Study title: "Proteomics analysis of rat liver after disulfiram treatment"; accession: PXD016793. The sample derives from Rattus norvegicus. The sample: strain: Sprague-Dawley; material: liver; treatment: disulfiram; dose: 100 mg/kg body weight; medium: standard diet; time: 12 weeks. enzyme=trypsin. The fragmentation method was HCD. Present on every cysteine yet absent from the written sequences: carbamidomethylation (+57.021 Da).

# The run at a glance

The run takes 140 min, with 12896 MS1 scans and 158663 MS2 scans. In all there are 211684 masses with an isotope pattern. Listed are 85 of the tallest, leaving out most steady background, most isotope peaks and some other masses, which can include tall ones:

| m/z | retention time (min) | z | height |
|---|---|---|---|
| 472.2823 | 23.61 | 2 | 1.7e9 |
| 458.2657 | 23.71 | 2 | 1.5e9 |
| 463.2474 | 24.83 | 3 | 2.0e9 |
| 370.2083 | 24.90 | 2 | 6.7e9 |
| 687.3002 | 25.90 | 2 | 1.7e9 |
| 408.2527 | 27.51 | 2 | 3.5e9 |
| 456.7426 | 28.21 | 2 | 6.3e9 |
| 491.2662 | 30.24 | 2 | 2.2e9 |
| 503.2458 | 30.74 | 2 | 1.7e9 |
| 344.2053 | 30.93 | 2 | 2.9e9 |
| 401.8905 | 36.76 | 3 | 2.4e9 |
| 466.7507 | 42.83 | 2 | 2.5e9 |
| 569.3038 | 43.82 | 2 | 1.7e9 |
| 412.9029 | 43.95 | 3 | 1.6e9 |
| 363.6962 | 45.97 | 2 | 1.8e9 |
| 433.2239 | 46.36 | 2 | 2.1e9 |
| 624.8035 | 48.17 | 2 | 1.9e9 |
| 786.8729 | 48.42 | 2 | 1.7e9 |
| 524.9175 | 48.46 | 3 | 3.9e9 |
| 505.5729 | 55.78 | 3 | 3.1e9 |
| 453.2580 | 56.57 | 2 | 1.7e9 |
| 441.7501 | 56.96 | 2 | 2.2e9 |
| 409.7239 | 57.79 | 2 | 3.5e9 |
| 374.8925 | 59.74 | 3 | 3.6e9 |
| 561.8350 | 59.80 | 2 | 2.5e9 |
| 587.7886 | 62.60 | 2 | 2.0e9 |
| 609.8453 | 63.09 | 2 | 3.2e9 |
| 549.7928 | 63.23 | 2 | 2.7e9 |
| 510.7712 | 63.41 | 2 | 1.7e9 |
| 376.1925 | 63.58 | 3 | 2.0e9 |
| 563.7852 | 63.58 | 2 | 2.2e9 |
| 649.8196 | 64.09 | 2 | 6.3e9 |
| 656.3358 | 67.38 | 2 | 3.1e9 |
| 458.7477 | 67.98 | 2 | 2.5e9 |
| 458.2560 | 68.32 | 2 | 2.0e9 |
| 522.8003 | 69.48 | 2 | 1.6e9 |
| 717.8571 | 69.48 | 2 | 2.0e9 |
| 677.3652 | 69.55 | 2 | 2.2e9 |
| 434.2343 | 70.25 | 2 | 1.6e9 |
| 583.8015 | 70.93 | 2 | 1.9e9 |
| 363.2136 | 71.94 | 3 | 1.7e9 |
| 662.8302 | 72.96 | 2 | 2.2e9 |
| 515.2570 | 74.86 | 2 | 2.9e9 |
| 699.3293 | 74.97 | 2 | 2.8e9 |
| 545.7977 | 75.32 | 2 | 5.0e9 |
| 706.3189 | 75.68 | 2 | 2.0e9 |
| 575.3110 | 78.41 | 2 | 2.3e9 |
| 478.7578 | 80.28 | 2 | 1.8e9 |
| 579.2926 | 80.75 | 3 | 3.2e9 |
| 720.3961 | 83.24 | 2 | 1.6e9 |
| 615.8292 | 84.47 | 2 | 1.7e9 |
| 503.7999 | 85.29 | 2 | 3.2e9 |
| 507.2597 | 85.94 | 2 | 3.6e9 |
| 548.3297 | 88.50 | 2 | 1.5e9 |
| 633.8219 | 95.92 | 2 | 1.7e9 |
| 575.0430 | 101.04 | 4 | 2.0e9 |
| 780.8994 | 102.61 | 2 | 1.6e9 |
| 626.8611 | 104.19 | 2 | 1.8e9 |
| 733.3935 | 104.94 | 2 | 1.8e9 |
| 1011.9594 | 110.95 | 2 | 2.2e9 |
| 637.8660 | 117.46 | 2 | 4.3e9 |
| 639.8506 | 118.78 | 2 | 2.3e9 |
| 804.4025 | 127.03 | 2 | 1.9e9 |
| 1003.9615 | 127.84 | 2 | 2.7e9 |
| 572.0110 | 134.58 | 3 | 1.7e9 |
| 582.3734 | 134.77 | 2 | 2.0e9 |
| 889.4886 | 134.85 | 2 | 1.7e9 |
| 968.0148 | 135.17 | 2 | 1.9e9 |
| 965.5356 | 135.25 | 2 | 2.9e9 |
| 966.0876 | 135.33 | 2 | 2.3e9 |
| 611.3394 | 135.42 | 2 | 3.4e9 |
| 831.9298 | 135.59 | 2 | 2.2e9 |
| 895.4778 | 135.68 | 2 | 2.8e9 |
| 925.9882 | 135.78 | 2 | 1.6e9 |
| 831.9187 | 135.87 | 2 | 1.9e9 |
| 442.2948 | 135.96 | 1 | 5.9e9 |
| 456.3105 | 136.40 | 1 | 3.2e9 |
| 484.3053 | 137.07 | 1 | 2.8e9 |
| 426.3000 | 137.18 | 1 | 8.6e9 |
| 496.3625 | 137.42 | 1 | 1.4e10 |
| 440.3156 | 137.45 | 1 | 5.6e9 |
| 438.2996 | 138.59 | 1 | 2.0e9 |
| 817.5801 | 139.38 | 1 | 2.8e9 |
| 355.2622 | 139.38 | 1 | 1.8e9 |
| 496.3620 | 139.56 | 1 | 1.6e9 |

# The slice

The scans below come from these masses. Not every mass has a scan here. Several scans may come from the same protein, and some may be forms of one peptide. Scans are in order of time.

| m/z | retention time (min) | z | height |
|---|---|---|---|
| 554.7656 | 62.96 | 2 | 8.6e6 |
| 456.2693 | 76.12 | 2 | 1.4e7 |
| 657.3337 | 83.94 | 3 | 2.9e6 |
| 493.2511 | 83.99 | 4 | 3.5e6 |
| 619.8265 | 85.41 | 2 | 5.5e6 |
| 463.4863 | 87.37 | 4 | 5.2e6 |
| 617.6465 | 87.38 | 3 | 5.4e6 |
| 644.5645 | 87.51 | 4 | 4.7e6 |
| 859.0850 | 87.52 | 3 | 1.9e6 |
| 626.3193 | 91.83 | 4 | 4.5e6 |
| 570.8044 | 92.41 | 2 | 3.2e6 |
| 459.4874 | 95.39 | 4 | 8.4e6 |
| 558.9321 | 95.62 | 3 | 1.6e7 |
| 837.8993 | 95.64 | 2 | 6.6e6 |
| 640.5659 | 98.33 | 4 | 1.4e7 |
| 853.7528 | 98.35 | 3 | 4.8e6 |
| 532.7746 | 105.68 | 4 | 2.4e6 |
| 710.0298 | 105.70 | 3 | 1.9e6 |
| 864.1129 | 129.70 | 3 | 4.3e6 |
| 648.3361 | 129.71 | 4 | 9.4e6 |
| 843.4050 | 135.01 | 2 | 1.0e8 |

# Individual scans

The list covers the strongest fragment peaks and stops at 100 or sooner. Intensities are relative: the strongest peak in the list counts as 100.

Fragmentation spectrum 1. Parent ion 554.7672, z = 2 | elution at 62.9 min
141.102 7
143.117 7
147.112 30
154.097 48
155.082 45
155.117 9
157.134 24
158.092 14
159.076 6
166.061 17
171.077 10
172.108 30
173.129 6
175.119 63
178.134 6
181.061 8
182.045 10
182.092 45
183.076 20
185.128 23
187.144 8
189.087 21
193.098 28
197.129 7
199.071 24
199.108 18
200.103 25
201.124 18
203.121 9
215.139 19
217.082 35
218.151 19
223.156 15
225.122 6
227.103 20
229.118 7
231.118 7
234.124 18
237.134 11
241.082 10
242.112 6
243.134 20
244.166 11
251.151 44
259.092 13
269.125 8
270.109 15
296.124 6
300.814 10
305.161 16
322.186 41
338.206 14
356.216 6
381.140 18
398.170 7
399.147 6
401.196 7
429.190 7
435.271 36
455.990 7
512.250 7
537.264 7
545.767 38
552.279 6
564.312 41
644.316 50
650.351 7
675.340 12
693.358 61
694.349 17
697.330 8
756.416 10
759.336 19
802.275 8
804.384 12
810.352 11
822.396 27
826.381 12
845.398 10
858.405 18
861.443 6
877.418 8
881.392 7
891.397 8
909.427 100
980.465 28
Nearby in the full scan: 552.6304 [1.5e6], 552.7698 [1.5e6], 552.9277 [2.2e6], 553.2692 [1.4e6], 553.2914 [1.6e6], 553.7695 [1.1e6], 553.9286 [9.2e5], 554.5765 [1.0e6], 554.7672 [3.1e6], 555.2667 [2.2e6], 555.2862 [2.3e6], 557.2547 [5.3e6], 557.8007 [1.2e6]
Peptide matches:
- QASEEELFR, probability 0.99
From: Probable imidazolonepropionase (Amdhd1, D4AAV1)
Peak assignments: {"175.12": "y1", "322.19": "y2", "435.27": "y3", "564.31": "y4", "693.36": "y5", "822.40": "y6", "909.43": "y7", "980.47": "y8", "200.10": "b2", "158.09": "y1-17", "305.16": "y2-17", "675.34": "y5-18", "804.38": "y6-18", "182.09": "b2-18", "183.08": "b2-17", "269.13": "b3-18", "270.11": "b3-17", "398.17": "b4-18", "399.15": "b4-17", "172.11": "a2", "159.08": "int. AS", "189.09": "int. SE-28", "199.07": "int. SE-18", "215.14": "int. EL-28", "217.08": "int. SE", "225.12": "int. EL-18", "241.08": "int. EE-18", "243.13": "int. EL", "259.09": "int. EE"}

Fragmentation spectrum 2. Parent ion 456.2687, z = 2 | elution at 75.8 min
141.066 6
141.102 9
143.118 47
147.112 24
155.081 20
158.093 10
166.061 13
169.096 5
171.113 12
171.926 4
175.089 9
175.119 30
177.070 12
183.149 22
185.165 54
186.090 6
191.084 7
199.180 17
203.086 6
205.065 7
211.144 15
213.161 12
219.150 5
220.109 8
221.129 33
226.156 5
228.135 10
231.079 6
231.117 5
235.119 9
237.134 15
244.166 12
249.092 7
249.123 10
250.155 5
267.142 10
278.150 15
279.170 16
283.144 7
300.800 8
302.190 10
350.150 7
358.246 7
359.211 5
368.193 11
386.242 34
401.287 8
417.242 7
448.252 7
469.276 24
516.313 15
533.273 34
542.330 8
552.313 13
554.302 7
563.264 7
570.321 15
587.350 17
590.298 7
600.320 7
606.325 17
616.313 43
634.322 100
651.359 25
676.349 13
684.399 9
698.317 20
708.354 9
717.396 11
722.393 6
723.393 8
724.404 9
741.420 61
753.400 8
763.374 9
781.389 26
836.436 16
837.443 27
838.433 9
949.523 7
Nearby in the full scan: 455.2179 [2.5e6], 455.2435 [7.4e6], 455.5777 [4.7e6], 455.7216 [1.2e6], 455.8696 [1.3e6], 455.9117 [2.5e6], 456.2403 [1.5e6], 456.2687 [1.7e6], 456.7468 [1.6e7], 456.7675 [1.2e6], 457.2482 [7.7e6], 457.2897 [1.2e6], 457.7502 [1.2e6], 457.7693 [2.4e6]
Peptide matches:
- AVGPADIIR, probability 0.99
From: Probable imidazolonepropionase (Amdhd1, D4AAV1)
Peak assignments: {"175.12": "y1", "401.29": "y3", "516.31": "y4", "587.35": "y5", "684.40": "y6", "741.42": "y7", "171.11": "b2", "228.14": "b3", "158.09": "y1-17", "570.32": "y5-17", "724.40": "y7-17", "606.33": "b7-18", "143.12": "a2"}
Likely interfering peptide: M(ox)GPLINAPHLER [z=3] - b2 205.07, y3 417.24, y4 554.30, y5 651.36, y6 722.39, y7 836.44, y8 949.52

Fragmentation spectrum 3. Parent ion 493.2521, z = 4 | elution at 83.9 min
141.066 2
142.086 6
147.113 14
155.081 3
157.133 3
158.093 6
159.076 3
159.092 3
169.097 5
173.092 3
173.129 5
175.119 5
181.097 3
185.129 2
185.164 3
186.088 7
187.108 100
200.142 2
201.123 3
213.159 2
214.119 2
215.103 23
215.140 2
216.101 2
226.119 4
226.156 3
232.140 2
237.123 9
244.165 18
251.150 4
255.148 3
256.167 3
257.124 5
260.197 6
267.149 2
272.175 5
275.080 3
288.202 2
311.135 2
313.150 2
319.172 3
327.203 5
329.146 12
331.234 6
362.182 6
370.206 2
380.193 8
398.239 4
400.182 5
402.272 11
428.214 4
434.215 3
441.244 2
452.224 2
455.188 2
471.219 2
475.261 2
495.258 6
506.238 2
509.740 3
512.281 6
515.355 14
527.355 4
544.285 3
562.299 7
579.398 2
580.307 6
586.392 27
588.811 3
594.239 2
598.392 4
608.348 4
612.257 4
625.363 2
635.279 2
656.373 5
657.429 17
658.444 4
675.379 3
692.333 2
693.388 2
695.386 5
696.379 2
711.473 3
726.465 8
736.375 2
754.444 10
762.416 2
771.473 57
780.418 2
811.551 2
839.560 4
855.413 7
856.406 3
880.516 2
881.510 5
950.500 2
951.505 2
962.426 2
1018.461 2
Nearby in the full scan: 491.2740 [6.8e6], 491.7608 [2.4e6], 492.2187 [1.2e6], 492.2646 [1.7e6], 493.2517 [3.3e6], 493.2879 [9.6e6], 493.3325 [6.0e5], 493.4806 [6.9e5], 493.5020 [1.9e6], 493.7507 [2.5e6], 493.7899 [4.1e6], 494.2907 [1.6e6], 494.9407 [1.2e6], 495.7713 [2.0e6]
Peptide matches:
- ELHLSLSATYCGAHSVPK, probability 0.99
From: Probable imidazolonepropionase (Amdhd1, D4AAV1)
Peak assignments: {"147.11": "y1", "244.17": "y2", "695.39": "y7", "855.41": "y8", "428.21": "y8(2+)", "1018.46": "y9", "509.74": "y9(2+)", "380.19": "b3", "580.31": "b5", "693.39": "b6", "780.42": "b7", "226.16": "y2-18", "362.18": "b3-18", "475.26": "b4-18", "562.30": "b5-18", "675.38": "b6-18", "762.42": "b7-18", "215.14": "a2"}

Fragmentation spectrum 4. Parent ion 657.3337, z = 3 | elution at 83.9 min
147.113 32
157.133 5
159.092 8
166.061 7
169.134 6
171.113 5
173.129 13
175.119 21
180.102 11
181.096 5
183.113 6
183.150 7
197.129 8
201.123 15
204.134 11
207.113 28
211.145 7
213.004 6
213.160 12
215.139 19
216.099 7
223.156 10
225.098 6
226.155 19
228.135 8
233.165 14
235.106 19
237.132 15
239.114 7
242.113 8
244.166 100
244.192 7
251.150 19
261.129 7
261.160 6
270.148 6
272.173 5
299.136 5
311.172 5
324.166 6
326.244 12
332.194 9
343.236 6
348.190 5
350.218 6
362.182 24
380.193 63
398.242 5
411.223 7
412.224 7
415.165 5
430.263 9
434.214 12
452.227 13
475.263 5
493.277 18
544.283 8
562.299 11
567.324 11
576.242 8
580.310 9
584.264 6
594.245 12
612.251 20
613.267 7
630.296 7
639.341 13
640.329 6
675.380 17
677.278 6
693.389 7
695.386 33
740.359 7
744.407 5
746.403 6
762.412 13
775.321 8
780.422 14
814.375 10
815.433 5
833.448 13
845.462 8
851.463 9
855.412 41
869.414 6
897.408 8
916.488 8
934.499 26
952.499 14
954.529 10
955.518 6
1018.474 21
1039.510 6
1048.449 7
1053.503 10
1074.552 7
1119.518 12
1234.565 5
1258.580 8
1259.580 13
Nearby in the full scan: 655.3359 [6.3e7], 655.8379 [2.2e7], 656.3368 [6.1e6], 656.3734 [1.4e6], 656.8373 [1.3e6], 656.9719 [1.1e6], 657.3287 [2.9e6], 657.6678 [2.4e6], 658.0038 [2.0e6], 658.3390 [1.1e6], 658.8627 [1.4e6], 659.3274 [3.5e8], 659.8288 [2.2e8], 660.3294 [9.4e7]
The same neutral mass as scan 3, in a different charge state and at about the same time. Shared peaks include that scan's b5, b6, b7, y1, y2, y7, y8 and y9.
Peptide matches:
- ELHLSLSATYCGAHSVPK, probability 0.99
From: Probable imidazolonepropionase (Amdhd1, D4AAV1)
Peak assignments: {"147.11": "y1", "244.17": "y2", "343.24": "y3", "430.26": "y4", "567.32": "y5", "695.39": "y7", "348.19": "y7(2+)", "855.41": "y8", "1018.47": "y9", "1119.52": "y10", "380.19": "b3", "493.28": "b4", "580.31": "b5", "693.39": "b6", "780.42": "b7", "851.46": "b8", "952.50": "b9", "814.38": "b15(2+)", "226.16": "y2-18", "311.17": "y6-17(2+)", "1259.58": "y12-18", "630.30": "y12-18(2+)", "362.18": "b3-18", "475.26": "b4-18", "562.30": "b5-18", "675.38": "b6-18", "762.41": "b7-18", "833.45": "b8-18", "934.50": "b9-18", "215.14": "a2", "169.13": "int. VP-28", "173.13": "int. LS-28", "183.11": "int. LS-18", "197.13": "int. VP", "201.12": "int. LS", "223.16": "int. LH-28", "225.10": "int. HS", "251.15": "int. LH", "324.17": "int. HSV"}

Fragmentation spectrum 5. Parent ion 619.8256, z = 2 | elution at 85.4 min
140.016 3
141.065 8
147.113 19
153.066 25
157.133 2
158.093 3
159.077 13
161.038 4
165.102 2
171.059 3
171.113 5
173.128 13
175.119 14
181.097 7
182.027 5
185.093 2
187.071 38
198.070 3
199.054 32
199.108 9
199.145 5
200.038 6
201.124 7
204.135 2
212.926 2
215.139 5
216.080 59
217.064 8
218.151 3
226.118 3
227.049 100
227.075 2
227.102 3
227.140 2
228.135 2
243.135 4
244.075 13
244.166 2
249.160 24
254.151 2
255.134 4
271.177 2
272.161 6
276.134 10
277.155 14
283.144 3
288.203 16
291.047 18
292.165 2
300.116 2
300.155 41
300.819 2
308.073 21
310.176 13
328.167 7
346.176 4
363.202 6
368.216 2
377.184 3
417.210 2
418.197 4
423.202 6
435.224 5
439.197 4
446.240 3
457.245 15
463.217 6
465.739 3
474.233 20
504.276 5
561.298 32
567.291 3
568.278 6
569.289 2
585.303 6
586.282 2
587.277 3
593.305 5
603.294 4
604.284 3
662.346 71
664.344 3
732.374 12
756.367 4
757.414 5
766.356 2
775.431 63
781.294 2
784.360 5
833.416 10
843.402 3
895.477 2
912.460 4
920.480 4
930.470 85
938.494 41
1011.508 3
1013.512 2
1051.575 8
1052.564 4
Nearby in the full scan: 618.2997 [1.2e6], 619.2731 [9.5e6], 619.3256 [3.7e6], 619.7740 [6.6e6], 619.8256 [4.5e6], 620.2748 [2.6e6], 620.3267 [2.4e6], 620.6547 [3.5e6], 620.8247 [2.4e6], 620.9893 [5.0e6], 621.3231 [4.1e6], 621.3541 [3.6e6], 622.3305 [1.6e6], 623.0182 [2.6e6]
Peptide matches:
- GELYLTGSELR via the M+1 peak, probability 0.99
From: Probable imidazolonepropionase (Amdhd1, D4AAV1)
Peak assignments: {"175.12": "y1", "288.20": "y2", "504.28": "y4", "561.30": "y5", "662.35": "y6", "775.43": "y7", "938.49": "y8", "1051.58": "y9", "187.07": "b2", "300.16": "b3", "463.22": "b4", "158.09": "y1-17", "271.18": "y2-17", "757.41": "y7-18", "920.48": "y8-18", "159.08": "a2", "272.16": "a3", "435.22": "a4"}

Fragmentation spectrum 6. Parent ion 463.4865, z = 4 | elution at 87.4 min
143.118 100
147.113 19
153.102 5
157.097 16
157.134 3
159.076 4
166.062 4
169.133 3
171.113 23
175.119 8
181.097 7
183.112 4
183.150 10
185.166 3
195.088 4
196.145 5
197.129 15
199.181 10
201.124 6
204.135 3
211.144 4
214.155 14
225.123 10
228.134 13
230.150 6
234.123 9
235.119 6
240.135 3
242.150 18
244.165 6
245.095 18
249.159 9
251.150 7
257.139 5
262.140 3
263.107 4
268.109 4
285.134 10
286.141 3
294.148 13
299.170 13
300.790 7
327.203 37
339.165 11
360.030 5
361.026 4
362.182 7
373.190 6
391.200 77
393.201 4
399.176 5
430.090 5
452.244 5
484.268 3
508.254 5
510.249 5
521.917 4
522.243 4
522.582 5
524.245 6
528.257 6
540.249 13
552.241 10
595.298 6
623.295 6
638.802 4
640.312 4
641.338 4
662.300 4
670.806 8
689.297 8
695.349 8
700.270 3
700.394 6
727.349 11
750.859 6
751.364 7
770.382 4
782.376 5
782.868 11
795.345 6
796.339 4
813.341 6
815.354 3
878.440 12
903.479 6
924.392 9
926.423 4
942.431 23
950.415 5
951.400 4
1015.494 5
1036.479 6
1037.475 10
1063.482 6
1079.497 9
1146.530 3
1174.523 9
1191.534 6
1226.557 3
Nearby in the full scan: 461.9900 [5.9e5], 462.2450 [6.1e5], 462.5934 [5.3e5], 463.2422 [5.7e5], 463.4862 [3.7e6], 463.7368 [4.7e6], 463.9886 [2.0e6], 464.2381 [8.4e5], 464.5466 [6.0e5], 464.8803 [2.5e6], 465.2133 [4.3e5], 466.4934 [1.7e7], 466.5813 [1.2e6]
Peptide matches:
- VGLQINFHGDELHPM(ox)K, probability 0.99
From: Probable imidazolonepropionase (Amdhd1, D4AAV1)
Peak assignments: {"147.11": "y1", "294.15": "y2", "391.20": "y3", "528.26": "y4", "641.34": "y5", "770.38": "y6", "942.43": "y8", "1079.50": "y9", "540.25": "y9(2+)", "1226.56": "y10", "670.81": "y11(2+)", "727.35": "y12(2+)", "157.10": "b2", "230.15": "y2-64", "327.20": "y3-64", "373.19": "y3-18", "510.25": "y4-18", "878.44": "y8-64", "1015.49": "y9-64", "508.25": "y9-64(2+)", "638.80": "y11-64(2+)", "662.30": "y11-17(2+)", "695.35": "y12-64(2+)", "782.38": "y13-18(2+)", "782.87": "y13-17(2+)", "299.17": "int. GLQ", "399.18": "int. NFH"}

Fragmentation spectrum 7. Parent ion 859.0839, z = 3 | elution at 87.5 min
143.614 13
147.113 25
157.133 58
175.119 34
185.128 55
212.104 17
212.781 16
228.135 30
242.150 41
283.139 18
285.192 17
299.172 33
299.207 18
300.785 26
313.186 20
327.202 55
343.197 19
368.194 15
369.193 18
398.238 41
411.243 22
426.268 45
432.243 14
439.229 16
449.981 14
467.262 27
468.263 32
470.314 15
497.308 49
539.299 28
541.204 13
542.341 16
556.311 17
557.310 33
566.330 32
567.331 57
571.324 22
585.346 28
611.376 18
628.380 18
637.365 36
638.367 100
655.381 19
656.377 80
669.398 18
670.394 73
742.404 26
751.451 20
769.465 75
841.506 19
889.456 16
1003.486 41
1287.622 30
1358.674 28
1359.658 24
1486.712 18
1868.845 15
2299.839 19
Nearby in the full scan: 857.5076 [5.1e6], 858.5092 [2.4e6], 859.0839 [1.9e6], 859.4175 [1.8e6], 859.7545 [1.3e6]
Peptide matches:
- LAGATYM(ox)DIHQAGGGINFTVEHTR, probability 0.90
From: Probable imidazolonepropionase (Amdhd1, D4AAV1)
Peak assignments: {"175.12": "y1", "889.46": "y7", "1003.49": "y8", "1287.62": "y12", "1358.67": "y13", "1486.71": "y14", "185.13": "b2", "242.15": "b3", "313.19": "b4", "157.13": "a2", "285.19": "a4"}

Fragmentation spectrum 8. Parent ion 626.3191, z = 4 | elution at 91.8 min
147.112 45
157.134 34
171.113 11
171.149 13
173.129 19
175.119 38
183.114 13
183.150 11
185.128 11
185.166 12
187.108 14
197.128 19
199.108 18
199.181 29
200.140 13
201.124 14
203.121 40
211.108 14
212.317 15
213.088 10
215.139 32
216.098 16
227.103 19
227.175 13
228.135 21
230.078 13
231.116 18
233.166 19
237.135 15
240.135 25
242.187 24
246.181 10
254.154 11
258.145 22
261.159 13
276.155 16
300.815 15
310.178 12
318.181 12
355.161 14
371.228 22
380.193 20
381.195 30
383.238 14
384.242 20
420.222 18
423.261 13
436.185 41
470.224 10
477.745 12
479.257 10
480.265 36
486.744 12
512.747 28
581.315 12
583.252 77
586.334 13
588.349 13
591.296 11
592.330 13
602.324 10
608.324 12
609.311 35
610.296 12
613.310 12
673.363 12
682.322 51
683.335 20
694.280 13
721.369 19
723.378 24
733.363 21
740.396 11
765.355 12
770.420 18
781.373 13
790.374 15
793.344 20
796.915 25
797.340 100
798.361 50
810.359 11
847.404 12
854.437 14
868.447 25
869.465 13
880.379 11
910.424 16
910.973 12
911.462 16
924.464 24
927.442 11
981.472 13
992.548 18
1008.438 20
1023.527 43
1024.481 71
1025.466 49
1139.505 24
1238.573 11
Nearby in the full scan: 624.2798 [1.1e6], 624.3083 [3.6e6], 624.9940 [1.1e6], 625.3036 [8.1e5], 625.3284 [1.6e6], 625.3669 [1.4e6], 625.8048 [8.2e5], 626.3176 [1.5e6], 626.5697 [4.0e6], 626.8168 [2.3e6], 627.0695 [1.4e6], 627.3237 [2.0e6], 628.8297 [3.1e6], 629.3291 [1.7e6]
Peptide matches:
- LKELSEKGELHVDNIDVFCEK, probability 0.99
From: Probable imidazolonepropionase (Amdhd1, D4AAV1)
Peak assignments: {"147.11": "y1", "276.16": "y2", "436.19": "y3", "583.25": "y4", "682.32": "y5", "797.34": "y6", "910.42": "y7", "1024.48": "y8", "512.75": "y8(2+)", "1139.51": "y9", "1238.57": "y10", "242.19": "b2", "371.23": "b3", "796.92": "b14(2+)", "910.97": "b16(2+)", "258.15": "y2-18", "380.19": "int. ELH", "479.26": "int. ELHV"}
Likely interfering peptide: DSGRDYVSQFESSTLGK [z=3] - y6 592.33, b6 694.28, y7 721.37, b7 793.34, b8 880.38, b9 1008.44

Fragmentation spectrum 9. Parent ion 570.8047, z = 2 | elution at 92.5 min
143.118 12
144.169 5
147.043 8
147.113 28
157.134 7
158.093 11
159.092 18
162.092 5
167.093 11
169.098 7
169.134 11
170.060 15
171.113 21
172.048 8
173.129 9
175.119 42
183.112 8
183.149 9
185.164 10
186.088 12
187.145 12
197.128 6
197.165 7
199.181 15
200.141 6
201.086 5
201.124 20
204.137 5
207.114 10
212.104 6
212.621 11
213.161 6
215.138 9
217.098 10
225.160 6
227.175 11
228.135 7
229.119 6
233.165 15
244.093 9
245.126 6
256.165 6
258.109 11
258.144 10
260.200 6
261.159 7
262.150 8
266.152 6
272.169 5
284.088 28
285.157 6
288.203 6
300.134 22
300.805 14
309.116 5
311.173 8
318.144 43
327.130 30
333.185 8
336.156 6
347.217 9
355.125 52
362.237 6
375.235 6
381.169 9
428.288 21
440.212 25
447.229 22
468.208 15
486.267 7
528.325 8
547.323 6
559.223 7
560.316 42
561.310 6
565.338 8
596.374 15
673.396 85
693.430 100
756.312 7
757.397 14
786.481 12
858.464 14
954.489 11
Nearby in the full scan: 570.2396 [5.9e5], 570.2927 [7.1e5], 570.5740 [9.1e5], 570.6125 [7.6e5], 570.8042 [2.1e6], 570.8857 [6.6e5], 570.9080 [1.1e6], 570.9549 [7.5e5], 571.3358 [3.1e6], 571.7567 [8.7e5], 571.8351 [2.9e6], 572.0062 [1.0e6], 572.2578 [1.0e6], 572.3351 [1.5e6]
Peptide matches:
- (pyro)-QGDAIIINASR, probability 0.99
From: Probable imidazolonepropionase (Amdhd1, D4AAV1)
Peak assignments: {"175.12": "y1", "262.15": "y2", "333.19": "y3", "447.23": "y4", "560.32": "y5", "673.40": "y6", "786.48": "y7", "284.09": "b3", "355.13": "b4", "468.21": "b5", "158.09": "y1-17", "245.13": "y2-17", "327.13": "a4", "440.21": "a5", "244.09": "int. GDA"}
Likely interfering peptide: FSTIPPAPLAK [z=2] - y1 147.11, b3 336.16, y4 428.29, y6 596.37, y7 693.43

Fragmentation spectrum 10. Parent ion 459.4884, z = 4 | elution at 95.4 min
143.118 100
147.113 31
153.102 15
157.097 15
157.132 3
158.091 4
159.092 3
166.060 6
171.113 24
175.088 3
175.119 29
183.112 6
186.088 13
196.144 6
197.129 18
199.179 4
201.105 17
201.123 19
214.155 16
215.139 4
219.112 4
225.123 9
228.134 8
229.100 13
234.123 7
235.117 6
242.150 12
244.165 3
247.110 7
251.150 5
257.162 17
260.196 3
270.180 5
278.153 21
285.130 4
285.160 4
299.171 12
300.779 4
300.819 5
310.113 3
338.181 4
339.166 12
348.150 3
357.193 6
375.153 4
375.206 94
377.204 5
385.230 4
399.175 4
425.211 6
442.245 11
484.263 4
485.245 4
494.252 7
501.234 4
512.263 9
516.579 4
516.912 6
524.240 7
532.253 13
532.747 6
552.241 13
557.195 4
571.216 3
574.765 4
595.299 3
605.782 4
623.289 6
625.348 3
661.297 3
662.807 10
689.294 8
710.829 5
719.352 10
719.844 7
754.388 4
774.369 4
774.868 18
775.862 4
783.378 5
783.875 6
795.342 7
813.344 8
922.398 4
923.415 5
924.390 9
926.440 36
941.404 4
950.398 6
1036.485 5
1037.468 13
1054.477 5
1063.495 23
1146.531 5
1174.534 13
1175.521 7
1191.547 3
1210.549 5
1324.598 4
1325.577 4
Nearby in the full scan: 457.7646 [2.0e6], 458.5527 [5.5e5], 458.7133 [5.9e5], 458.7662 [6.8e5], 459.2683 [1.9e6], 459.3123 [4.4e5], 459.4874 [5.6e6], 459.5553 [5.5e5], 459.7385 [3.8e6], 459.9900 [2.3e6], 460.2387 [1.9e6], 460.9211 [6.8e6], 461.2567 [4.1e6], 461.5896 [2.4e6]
Relative to scan 6, this peptide measures about 15.99 Da lighter. The peaks in common include that scan's b2 and y1. Shifted by that mass: scan 6's y2 to 278.15, y3 to 375.21, y4 to 512.26, y5 to 625.35, y6 to 754.39.
Peptide matches:
- VGLQINFHGDELHPMK, probability 0.99
From: Probable imidazolonepropionase (Amdhd1, D4AAV1)
Peak assignments: {"147.11": "y1", "278.15": "y2", "375.21": "y3", "512.26": "y4", "625.35": "y5", "754.39": "y6", "926.44": "y8", "1063.50": "y9", "532.25": "y9(2+)", "605.78": "y10(2+)", "1324.60": "y11", "662.81": "y11(2+)", "719.35": "y12(2+)", "783.38": "y13(2+)", "157.10": "b2", "270.18": "b3", "357.19": "y3-18", "494.25": "y4-18", "710.83": "y12-17(2+)", "774.37": "y13-18(2+)", "774.87": "y13-17(2+)", "299.17": "int. GLQ", "310.11": "int. HGD", "399.18": "int. NFH", "783.88": "y13(2+) M+1"}

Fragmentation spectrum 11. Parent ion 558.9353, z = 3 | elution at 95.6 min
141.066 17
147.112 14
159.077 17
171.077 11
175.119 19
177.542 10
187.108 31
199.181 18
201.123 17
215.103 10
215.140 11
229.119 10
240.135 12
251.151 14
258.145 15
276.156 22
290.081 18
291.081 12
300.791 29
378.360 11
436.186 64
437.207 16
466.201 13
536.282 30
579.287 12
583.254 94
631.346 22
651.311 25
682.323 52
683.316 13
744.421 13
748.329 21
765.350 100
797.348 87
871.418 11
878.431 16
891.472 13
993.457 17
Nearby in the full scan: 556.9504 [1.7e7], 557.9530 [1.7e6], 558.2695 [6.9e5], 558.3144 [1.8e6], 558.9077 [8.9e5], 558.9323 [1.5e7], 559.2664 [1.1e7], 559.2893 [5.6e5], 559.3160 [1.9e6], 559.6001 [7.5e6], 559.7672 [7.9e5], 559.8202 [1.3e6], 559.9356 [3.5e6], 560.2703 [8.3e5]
Compared with scan 8, the neutral mass is about 827.46 Da lighter. The peaks in common include that scan's y1, y2, y3, y4, y5 and y6.
Peptide matches:
- GELHVDNIDVFCEK, probability 0.90
From: Probable imidazolonepropionase (Amdhd1, D4AAV1)
Peak assignments: {"147.11": "y1", "276.16": "y2", "436.19": "y3", "583.25": "y4", "682.32": "y5", "797.35": "y6", "437.21": "b4", "536.28": "b5", "651.31": "b6", "765.35": "b7", "878.43": "b8", "993.46": "b9", "258.15": "y2-18", "748.33": "b7-17", "159.08": "a2", "187.11": "int. VD-28", "201.12": "int. ID-28", "215.10": "int. VD", "229.12": "int. ID", "251.15": "int. LH", "290.08": "int. CE", "466.20": "int. HVDN"}

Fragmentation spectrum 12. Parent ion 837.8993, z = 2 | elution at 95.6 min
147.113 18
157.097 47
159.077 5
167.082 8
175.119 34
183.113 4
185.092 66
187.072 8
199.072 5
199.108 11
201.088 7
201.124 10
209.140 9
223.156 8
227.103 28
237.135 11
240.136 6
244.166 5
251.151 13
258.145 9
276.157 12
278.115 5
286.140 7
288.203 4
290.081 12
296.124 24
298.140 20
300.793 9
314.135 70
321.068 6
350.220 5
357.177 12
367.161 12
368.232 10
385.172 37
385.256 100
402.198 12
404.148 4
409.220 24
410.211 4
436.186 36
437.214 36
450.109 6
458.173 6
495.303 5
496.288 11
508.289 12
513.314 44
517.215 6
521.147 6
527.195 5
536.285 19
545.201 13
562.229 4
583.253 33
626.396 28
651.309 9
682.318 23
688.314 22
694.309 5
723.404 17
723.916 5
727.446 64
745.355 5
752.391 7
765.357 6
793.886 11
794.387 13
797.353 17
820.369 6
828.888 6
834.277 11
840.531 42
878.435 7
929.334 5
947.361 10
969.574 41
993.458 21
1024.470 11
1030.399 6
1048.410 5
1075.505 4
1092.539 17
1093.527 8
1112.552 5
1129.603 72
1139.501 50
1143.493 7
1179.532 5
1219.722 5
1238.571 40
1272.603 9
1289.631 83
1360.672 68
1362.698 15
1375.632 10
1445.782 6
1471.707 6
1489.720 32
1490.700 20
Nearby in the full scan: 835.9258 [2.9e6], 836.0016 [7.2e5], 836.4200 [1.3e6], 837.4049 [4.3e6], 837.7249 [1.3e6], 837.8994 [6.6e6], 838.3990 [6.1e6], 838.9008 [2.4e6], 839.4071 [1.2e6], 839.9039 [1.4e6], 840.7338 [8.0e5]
The same neutral mass as scan 11, at another charge and at about the same time. The peaks in common include that scan's b8, b9, y1, y2, y3, y4, y5 and y6.
Peptide matches:
- GELHVDNIDVFCEK, probability 0.90
From: Probable imidazolonepropionase (Amdhd1, D4AAV1)
Peak assignments: {"147.11": "y1", "276.16": "y2", "436.19": "y3", "583.25": "y4", "682.32": "y5", "797.35": "y6", "1024.47": "y8", "1139.50": "y9", "1238.57": "y10", "1375.63": "y11", "688.31": "y11(2+)", "187.07": "b2", "437.21": "b4", "536.29": "b5", "651.31": "b6", "765.36": "b7", "878.44": "b8", "993.46": "b9", "1092.54": "b10", "258.15": "y2-18", "1471.71": "y12-17", "1075.51": "b10-17", "159.08": "a2", "409.22": "a4", "508.29": "a5", "828.89": "precursor-18(2+)", "350.22": "int. LHV"}
Likely interfering peptide: SPEACCELTLQPLR [z=2] - y1 175.12, b2 185.09, y2 288.20, b3 314.14, b4 385.17, y3 385.26, y4 513.31, b5 545.20, y5 626.40, y6 727.45, b7 834.28, y7 840.53, b8 947.36, y8 969.57, b9 1048.41, y9 1129.60, y10 1289.63, y11 1360.67, y12 1489.72

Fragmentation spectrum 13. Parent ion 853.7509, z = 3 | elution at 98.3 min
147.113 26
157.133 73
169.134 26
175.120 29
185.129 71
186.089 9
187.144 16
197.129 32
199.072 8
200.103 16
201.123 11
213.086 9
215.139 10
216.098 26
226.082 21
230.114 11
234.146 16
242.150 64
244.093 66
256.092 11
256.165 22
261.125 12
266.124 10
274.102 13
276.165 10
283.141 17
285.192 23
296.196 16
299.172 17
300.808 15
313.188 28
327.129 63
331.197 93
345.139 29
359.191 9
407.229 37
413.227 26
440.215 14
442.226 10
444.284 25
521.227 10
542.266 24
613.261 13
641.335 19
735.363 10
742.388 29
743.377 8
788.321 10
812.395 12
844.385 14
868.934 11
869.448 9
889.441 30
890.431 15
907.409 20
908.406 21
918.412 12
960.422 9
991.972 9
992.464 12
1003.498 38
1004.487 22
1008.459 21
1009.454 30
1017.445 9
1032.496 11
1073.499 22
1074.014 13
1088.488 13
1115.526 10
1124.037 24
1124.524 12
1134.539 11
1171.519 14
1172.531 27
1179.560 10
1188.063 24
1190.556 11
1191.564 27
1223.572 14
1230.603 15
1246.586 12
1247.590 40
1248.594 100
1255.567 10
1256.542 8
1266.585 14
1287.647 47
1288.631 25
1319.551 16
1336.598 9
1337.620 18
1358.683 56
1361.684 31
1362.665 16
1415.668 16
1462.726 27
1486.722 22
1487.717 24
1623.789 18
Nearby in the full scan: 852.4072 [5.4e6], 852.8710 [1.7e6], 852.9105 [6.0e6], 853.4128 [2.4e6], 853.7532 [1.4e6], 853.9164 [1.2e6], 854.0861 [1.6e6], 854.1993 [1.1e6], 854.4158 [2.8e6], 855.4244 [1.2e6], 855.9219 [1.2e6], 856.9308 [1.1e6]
Against scan 7, the neutral mass is about 16.00 Da lighter. The peaks in common include that scan's b3, b4, y1, y7, y8, y12, y13 and y14.
Peptide matches:
- LAGATYMDIHQAGGGINFTVEHTR, probability 0.99
From: Probable imidazolonepropionase (Amdhd1, D4AAV1)
Peak assignments: {"175.12": "y1", "276.17": "y2", "413.23": "y3", "542.27": "y4", "641.34": "y5", "742.39": "y6", "889.44": "y7", "1003.50": "y8", "1230.60": "y11", "1287.65": "y12", "1358.68": "y13", "1486.72": "y14", "1623.79": "y15", "812.40": "y15(2+)", "868.93": "y16(2+)", "991.97": "y18(2+)", "1124.04": "y20(2+)", "1188.06": "y22(2+)", "1223.57": "y23(2+)", "185.13": "b2", "242.15": "b3", "313.19": "b4", "1073.50": "b10", "1074.01": "b21(2+)", "735.36": "y14-17(2+)", "1115.53": "y20-17(2+)", "1179.56": "y22-17(2+)", "1255.57": "b12-17", "157.13": "a2", "285.19": "a4", "186.09": "int. AGG", "200.10": "int. AGA", "230.11": "int. GAT", "1487.72": "y14 M+1"}
Likely interfering peptide: GTDIM(ox)YTGTLDCWR [z=2] - b3 274.10, y3 521.23, y7 907.41, y8 1008.46, y9 1171.52

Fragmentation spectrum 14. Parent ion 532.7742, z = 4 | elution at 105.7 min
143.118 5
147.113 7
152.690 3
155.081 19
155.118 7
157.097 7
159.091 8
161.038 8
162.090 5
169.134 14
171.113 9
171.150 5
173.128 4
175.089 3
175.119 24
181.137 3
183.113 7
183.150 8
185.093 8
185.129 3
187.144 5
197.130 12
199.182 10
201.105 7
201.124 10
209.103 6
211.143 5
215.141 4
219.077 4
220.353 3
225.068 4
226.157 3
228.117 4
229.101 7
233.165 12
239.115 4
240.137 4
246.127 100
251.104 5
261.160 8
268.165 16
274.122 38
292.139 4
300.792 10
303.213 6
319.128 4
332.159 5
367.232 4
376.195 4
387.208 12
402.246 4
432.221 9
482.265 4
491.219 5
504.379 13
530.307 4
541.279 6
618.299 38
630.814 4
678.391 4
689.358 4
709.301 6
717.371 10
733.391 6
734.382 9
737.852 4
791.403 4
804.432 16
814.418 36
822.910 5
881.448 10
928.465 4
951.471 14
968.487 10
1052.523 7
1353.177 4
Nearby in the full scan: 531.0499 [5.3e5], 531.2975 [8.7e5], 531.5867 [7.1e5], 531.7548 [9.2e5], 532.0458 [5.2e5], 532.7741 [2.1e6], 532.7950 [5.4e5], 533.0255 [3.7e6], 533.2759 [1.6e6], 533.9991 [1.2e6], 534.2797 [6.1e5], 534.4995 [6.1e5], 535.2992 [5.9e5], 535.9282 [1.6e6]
Peptide matches:
- CILPGLVDAHTHPVWAGER, probability 0.99
From: Probable imidazolonepropionase (Amdhd1, D4AAV1)
Peak assignments: {"175.12": "y1", "432.22": "y4", "618.30": "y5", "717.37": "y6", "814.42": "y7", "951.47": "y8", "1052.52": "y9", "630.81": "y11(2+)", "737.85": "y13(2+)", "822.91": "y15(2+)", "274.12": "b2", "387.21": "b3", "541.28": "b5", "968.49": "b18-18(2+)", "246.13": "a2", "143.12": "int. GL-28", "155.08": "int. PG", "169.13": "int. PV-28", "171.11": "int. GL", "183.15": "int. LP-28", "197.13": "int. PV", "209.10": "int. AH", "211.14": "int. LP", "239.12": "int. HT", "268.17": "int. LPG", "367.23": "int. PGLV", "159.09": "Imm-W"}

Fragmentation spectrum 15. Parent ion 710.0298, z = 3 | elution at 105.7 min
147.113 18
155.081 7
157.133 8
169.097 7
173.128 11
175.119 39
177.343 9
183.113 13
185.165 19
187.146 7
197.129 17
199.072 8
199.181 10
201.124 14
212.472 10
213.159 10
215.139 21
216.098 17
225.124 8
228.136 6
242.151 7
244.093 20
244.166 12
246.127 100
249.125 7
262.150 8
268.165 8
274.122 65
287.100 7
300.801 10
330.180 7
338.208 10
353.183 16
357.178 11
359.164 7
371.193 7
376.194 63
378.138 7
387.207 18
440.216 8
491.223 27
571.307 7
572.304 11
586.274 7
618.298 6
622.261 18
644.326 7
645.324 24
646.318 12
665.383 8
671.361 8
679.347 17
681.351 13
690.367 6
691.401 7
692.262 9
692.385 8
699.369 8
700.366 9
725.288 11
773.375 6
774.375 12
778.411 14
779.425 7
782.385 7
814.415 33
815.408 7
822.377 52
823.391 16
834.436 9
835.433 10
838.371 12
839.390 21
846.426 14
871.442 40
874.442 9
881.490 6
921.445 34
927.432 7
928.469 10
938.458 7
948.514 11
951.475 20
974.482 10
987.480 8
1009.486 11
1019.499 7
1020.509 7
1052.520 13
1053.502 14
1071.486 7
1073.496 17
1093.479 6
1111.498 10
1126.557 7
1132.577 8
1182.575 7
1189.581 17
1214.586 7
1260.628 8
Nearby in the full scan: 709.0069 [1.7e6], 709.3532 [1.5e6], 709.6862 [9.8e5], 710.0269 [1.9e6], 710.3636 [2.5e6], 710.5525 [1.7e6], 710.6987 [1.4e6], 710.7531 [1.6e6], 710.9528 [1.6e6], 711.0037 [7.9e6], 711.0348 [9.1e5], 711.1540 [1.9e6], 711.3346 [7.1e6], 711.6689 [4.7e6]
Same neutral mass as scan 14, at another charge and at about the same time. Shared peaks include that scan's b2, b3, y1, y5, y7, y8 and y9.
Peptide matches:
- CILPGLVDAHTHPVWAGER, probability 0.99
From: Probable imidazolonepropionase (Amdhd1, D4AAV1)
Peak assignments: {"175.12": "y1", "618.30": "y5", "814.42": "y7", "951.48": "y8", "1052.52": "y9", "1189.58": "y10", "1260.63": "y11", "871.44": "y16(2+)", "274.12": "b2", "387.21": "b3", "246.13": "a2", "268.17": "int. LPG"}
Likely interfering peptide: ELQSQISDTSVVLSM(ox)DNSR [z=3] - y2 262.15, b3 371.19, y3 376.19, y4 491.22, b6 699.37, y6 725.29, y7 838.37

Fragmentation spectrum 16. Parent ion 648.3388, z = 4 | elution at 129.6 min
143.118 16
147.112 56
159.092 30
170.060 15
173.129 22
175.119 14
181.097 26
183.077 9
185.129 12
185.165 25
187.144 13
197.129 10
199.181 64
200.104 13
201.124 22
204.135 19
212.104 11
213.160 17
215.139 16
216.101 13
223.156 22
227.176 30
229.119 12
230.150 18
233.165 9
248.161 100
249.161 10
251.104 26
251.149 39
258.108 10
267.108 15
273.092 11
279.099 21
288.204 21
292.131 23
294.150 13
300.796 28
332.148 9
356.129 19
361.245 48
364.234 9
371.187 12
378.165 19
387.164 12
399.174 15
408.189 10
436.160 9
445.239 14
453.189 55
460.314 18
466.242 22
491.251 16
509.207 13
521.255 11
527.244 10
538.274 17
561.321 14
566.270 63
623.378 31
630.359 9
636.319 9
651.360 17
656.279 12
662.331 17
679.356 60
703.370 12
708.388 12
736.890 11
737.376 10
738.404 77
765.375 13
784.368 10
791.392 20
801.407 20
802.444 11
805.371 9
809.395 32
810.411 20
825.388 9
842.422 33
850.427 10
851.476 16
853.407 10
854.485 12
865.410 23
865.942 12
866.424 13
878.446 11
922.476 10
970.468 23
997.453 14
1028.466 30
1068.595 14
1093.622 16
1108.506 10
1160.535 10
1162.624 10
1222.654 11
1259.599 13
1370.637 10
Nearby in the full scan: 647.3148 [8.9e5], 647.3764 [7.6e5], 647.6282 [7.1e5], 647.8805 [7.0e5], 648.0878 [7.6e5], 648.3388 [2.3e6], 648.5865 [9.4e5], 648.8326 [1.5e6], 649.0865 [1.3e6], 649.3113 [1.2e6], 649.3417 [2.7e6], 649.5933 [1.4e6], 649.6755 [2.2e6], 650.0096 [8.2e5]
Peptide matches:
- WEHLIYQFGGHQELIDYVITK via the M+1 peak, probability 0.99
From: Probable imidazolonepropionase (Amdhd1, D4AAV1)
Peak assignments: {"147.11": "y1", "248.16": "y2", "361.25": "y3", "460.31": "y4", "623.38": "y5", "738.40": "y6", "851.48": "y7", "1093.62": "y9", "708.39": "y12(2+)", "736.89": "y13(2+)", "453.19": "b3", "566.27": "b4", "679.36": "b5", "842.42": "b6", "970.47": "b7", "230.15": "y2-18", "801.41": "y14-18(2+)", "865.94": "y15-17(2+)", "538.27": "a4", "651.36": "a5", "364.23": "int. HLI", "378.17": "int. DYV", "399.17": "int. FGGH", "491.25": "int. IDYV", "159.09": "Imm-W"}

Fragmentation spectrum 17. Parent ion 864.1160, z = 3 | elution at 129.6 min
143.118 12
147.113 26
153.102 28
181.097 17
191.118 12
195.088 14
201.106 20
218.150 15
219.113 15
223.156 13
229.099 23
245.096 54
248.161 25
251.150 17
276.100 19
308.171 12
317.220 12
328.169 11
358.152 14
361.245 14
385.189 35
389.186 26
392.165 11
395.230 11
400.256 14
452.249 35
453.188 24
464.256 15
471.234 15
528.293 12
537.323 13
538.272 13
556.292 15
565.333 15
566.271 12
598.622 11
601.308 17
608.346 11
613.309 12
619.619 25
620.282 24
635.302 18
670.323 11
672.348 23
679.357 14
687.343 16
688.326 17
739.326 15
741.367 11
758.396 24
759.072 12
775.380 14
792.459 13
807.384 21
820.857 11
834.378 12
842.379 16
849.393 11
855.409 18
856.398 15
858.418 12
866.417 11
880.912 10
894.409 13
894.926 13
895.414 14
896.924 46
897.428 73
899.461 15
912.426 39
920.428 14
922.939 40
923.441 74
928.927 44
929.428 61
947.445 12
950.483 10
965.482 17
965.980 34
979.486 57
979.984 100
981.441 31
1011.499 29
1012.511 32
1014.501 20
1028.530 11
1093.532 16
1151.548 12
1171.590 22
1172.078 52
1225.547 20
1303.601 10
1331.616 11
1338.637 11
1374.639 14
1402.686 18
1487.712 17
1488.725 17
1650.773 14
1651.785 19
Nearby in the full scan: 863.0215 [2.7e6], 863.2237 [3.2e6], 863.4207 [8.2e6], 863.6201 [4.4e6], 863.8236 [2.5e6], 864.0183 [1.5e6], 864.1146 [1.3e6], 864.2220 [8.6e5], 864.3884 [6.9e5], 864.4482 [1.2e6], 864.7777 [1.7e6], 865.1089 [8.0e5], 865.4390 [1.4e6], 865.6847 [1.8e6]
Peptide matches: no reliable match

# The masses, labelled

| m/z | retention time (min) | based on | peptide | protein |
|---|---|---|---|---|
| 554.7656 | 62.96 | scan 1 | QASEEELFR | Amdhd1 |
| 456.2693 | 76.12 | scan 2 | AVGPADIIR | Amdhd1 |
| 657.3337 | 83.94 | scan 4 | ELHLSLSATYCGAHSVPK | Amdhd1 |
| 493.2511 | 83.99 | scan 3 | ELHLSLSATYCGAHSVPK | Amdhd1 |
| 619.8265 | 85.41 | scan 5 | GELYLTGSELR via the M+1 peak | Amdhd1 |
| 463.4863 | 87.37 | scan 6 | VGLQINFHGDELHPM(ox)K | Amdhd1 |
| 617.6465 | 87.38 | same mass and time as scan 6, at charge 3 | VGLQINFHGDELHPM(ox)K | Amdhd1 |
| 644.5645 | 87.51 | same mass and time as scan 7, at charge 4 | LAGATYM(ox)DIHQAGGGINFTVEHTR | Amdhd1 |
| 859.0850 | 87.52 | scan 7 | LAGATYM(ox)DIHQAGGGINFTVEHTR | Amdhd1 |
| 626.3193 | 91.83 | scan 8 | LKELSEKGELHVDNIDVFCEK | Amdhd1 |
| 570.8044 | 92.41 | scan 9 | (pyro)-QGDAIIINASR | Amdhd1 |
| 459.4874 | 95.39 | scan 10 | VGLQINFHGDELHPMK | Amdhd1 |
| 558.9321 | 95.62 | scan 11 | GELHVDNIDVFCEK | Amdhd1 |
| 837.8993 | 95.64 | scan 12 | GELHVDNIDVFCEK | Amdhd1 |
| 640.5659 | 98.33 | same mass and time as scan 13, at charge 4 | LAGATYMDIHQAGGGINFTVEHTR | Amdhd1 |
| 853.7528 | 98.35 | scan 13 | LAGATYMDIHQAGGGINFTVEHTR | Amdhd1 |
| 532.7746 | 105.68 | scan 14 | CILPGLVDAHTHPVWAGER | Amdhd1 |
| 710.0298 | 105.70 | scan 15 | CILPGLVDAHTHPVWAGER | Amdhd1 |
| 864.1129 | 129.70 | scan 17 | unassigned | - |
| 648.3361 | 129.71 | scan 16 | WEHLIYQFGGHQELIDYVITK via the M+1 peak | Amdhd1 |
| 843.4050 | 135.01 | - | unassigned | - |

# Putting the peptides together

- Scans 1, 2, 3, 4, 5, 6, 7, 8, 9, 10, 11, 12, 13, 14, 15 and 16: 11 peptides of Probable imidazolonepropionase (Amdhd1, D4AAV1). These scans cover residues 107-117, 137-145, 163-181, 189-221, 264-281, 300-320, 338-353 and 473-504 of its 511 residues.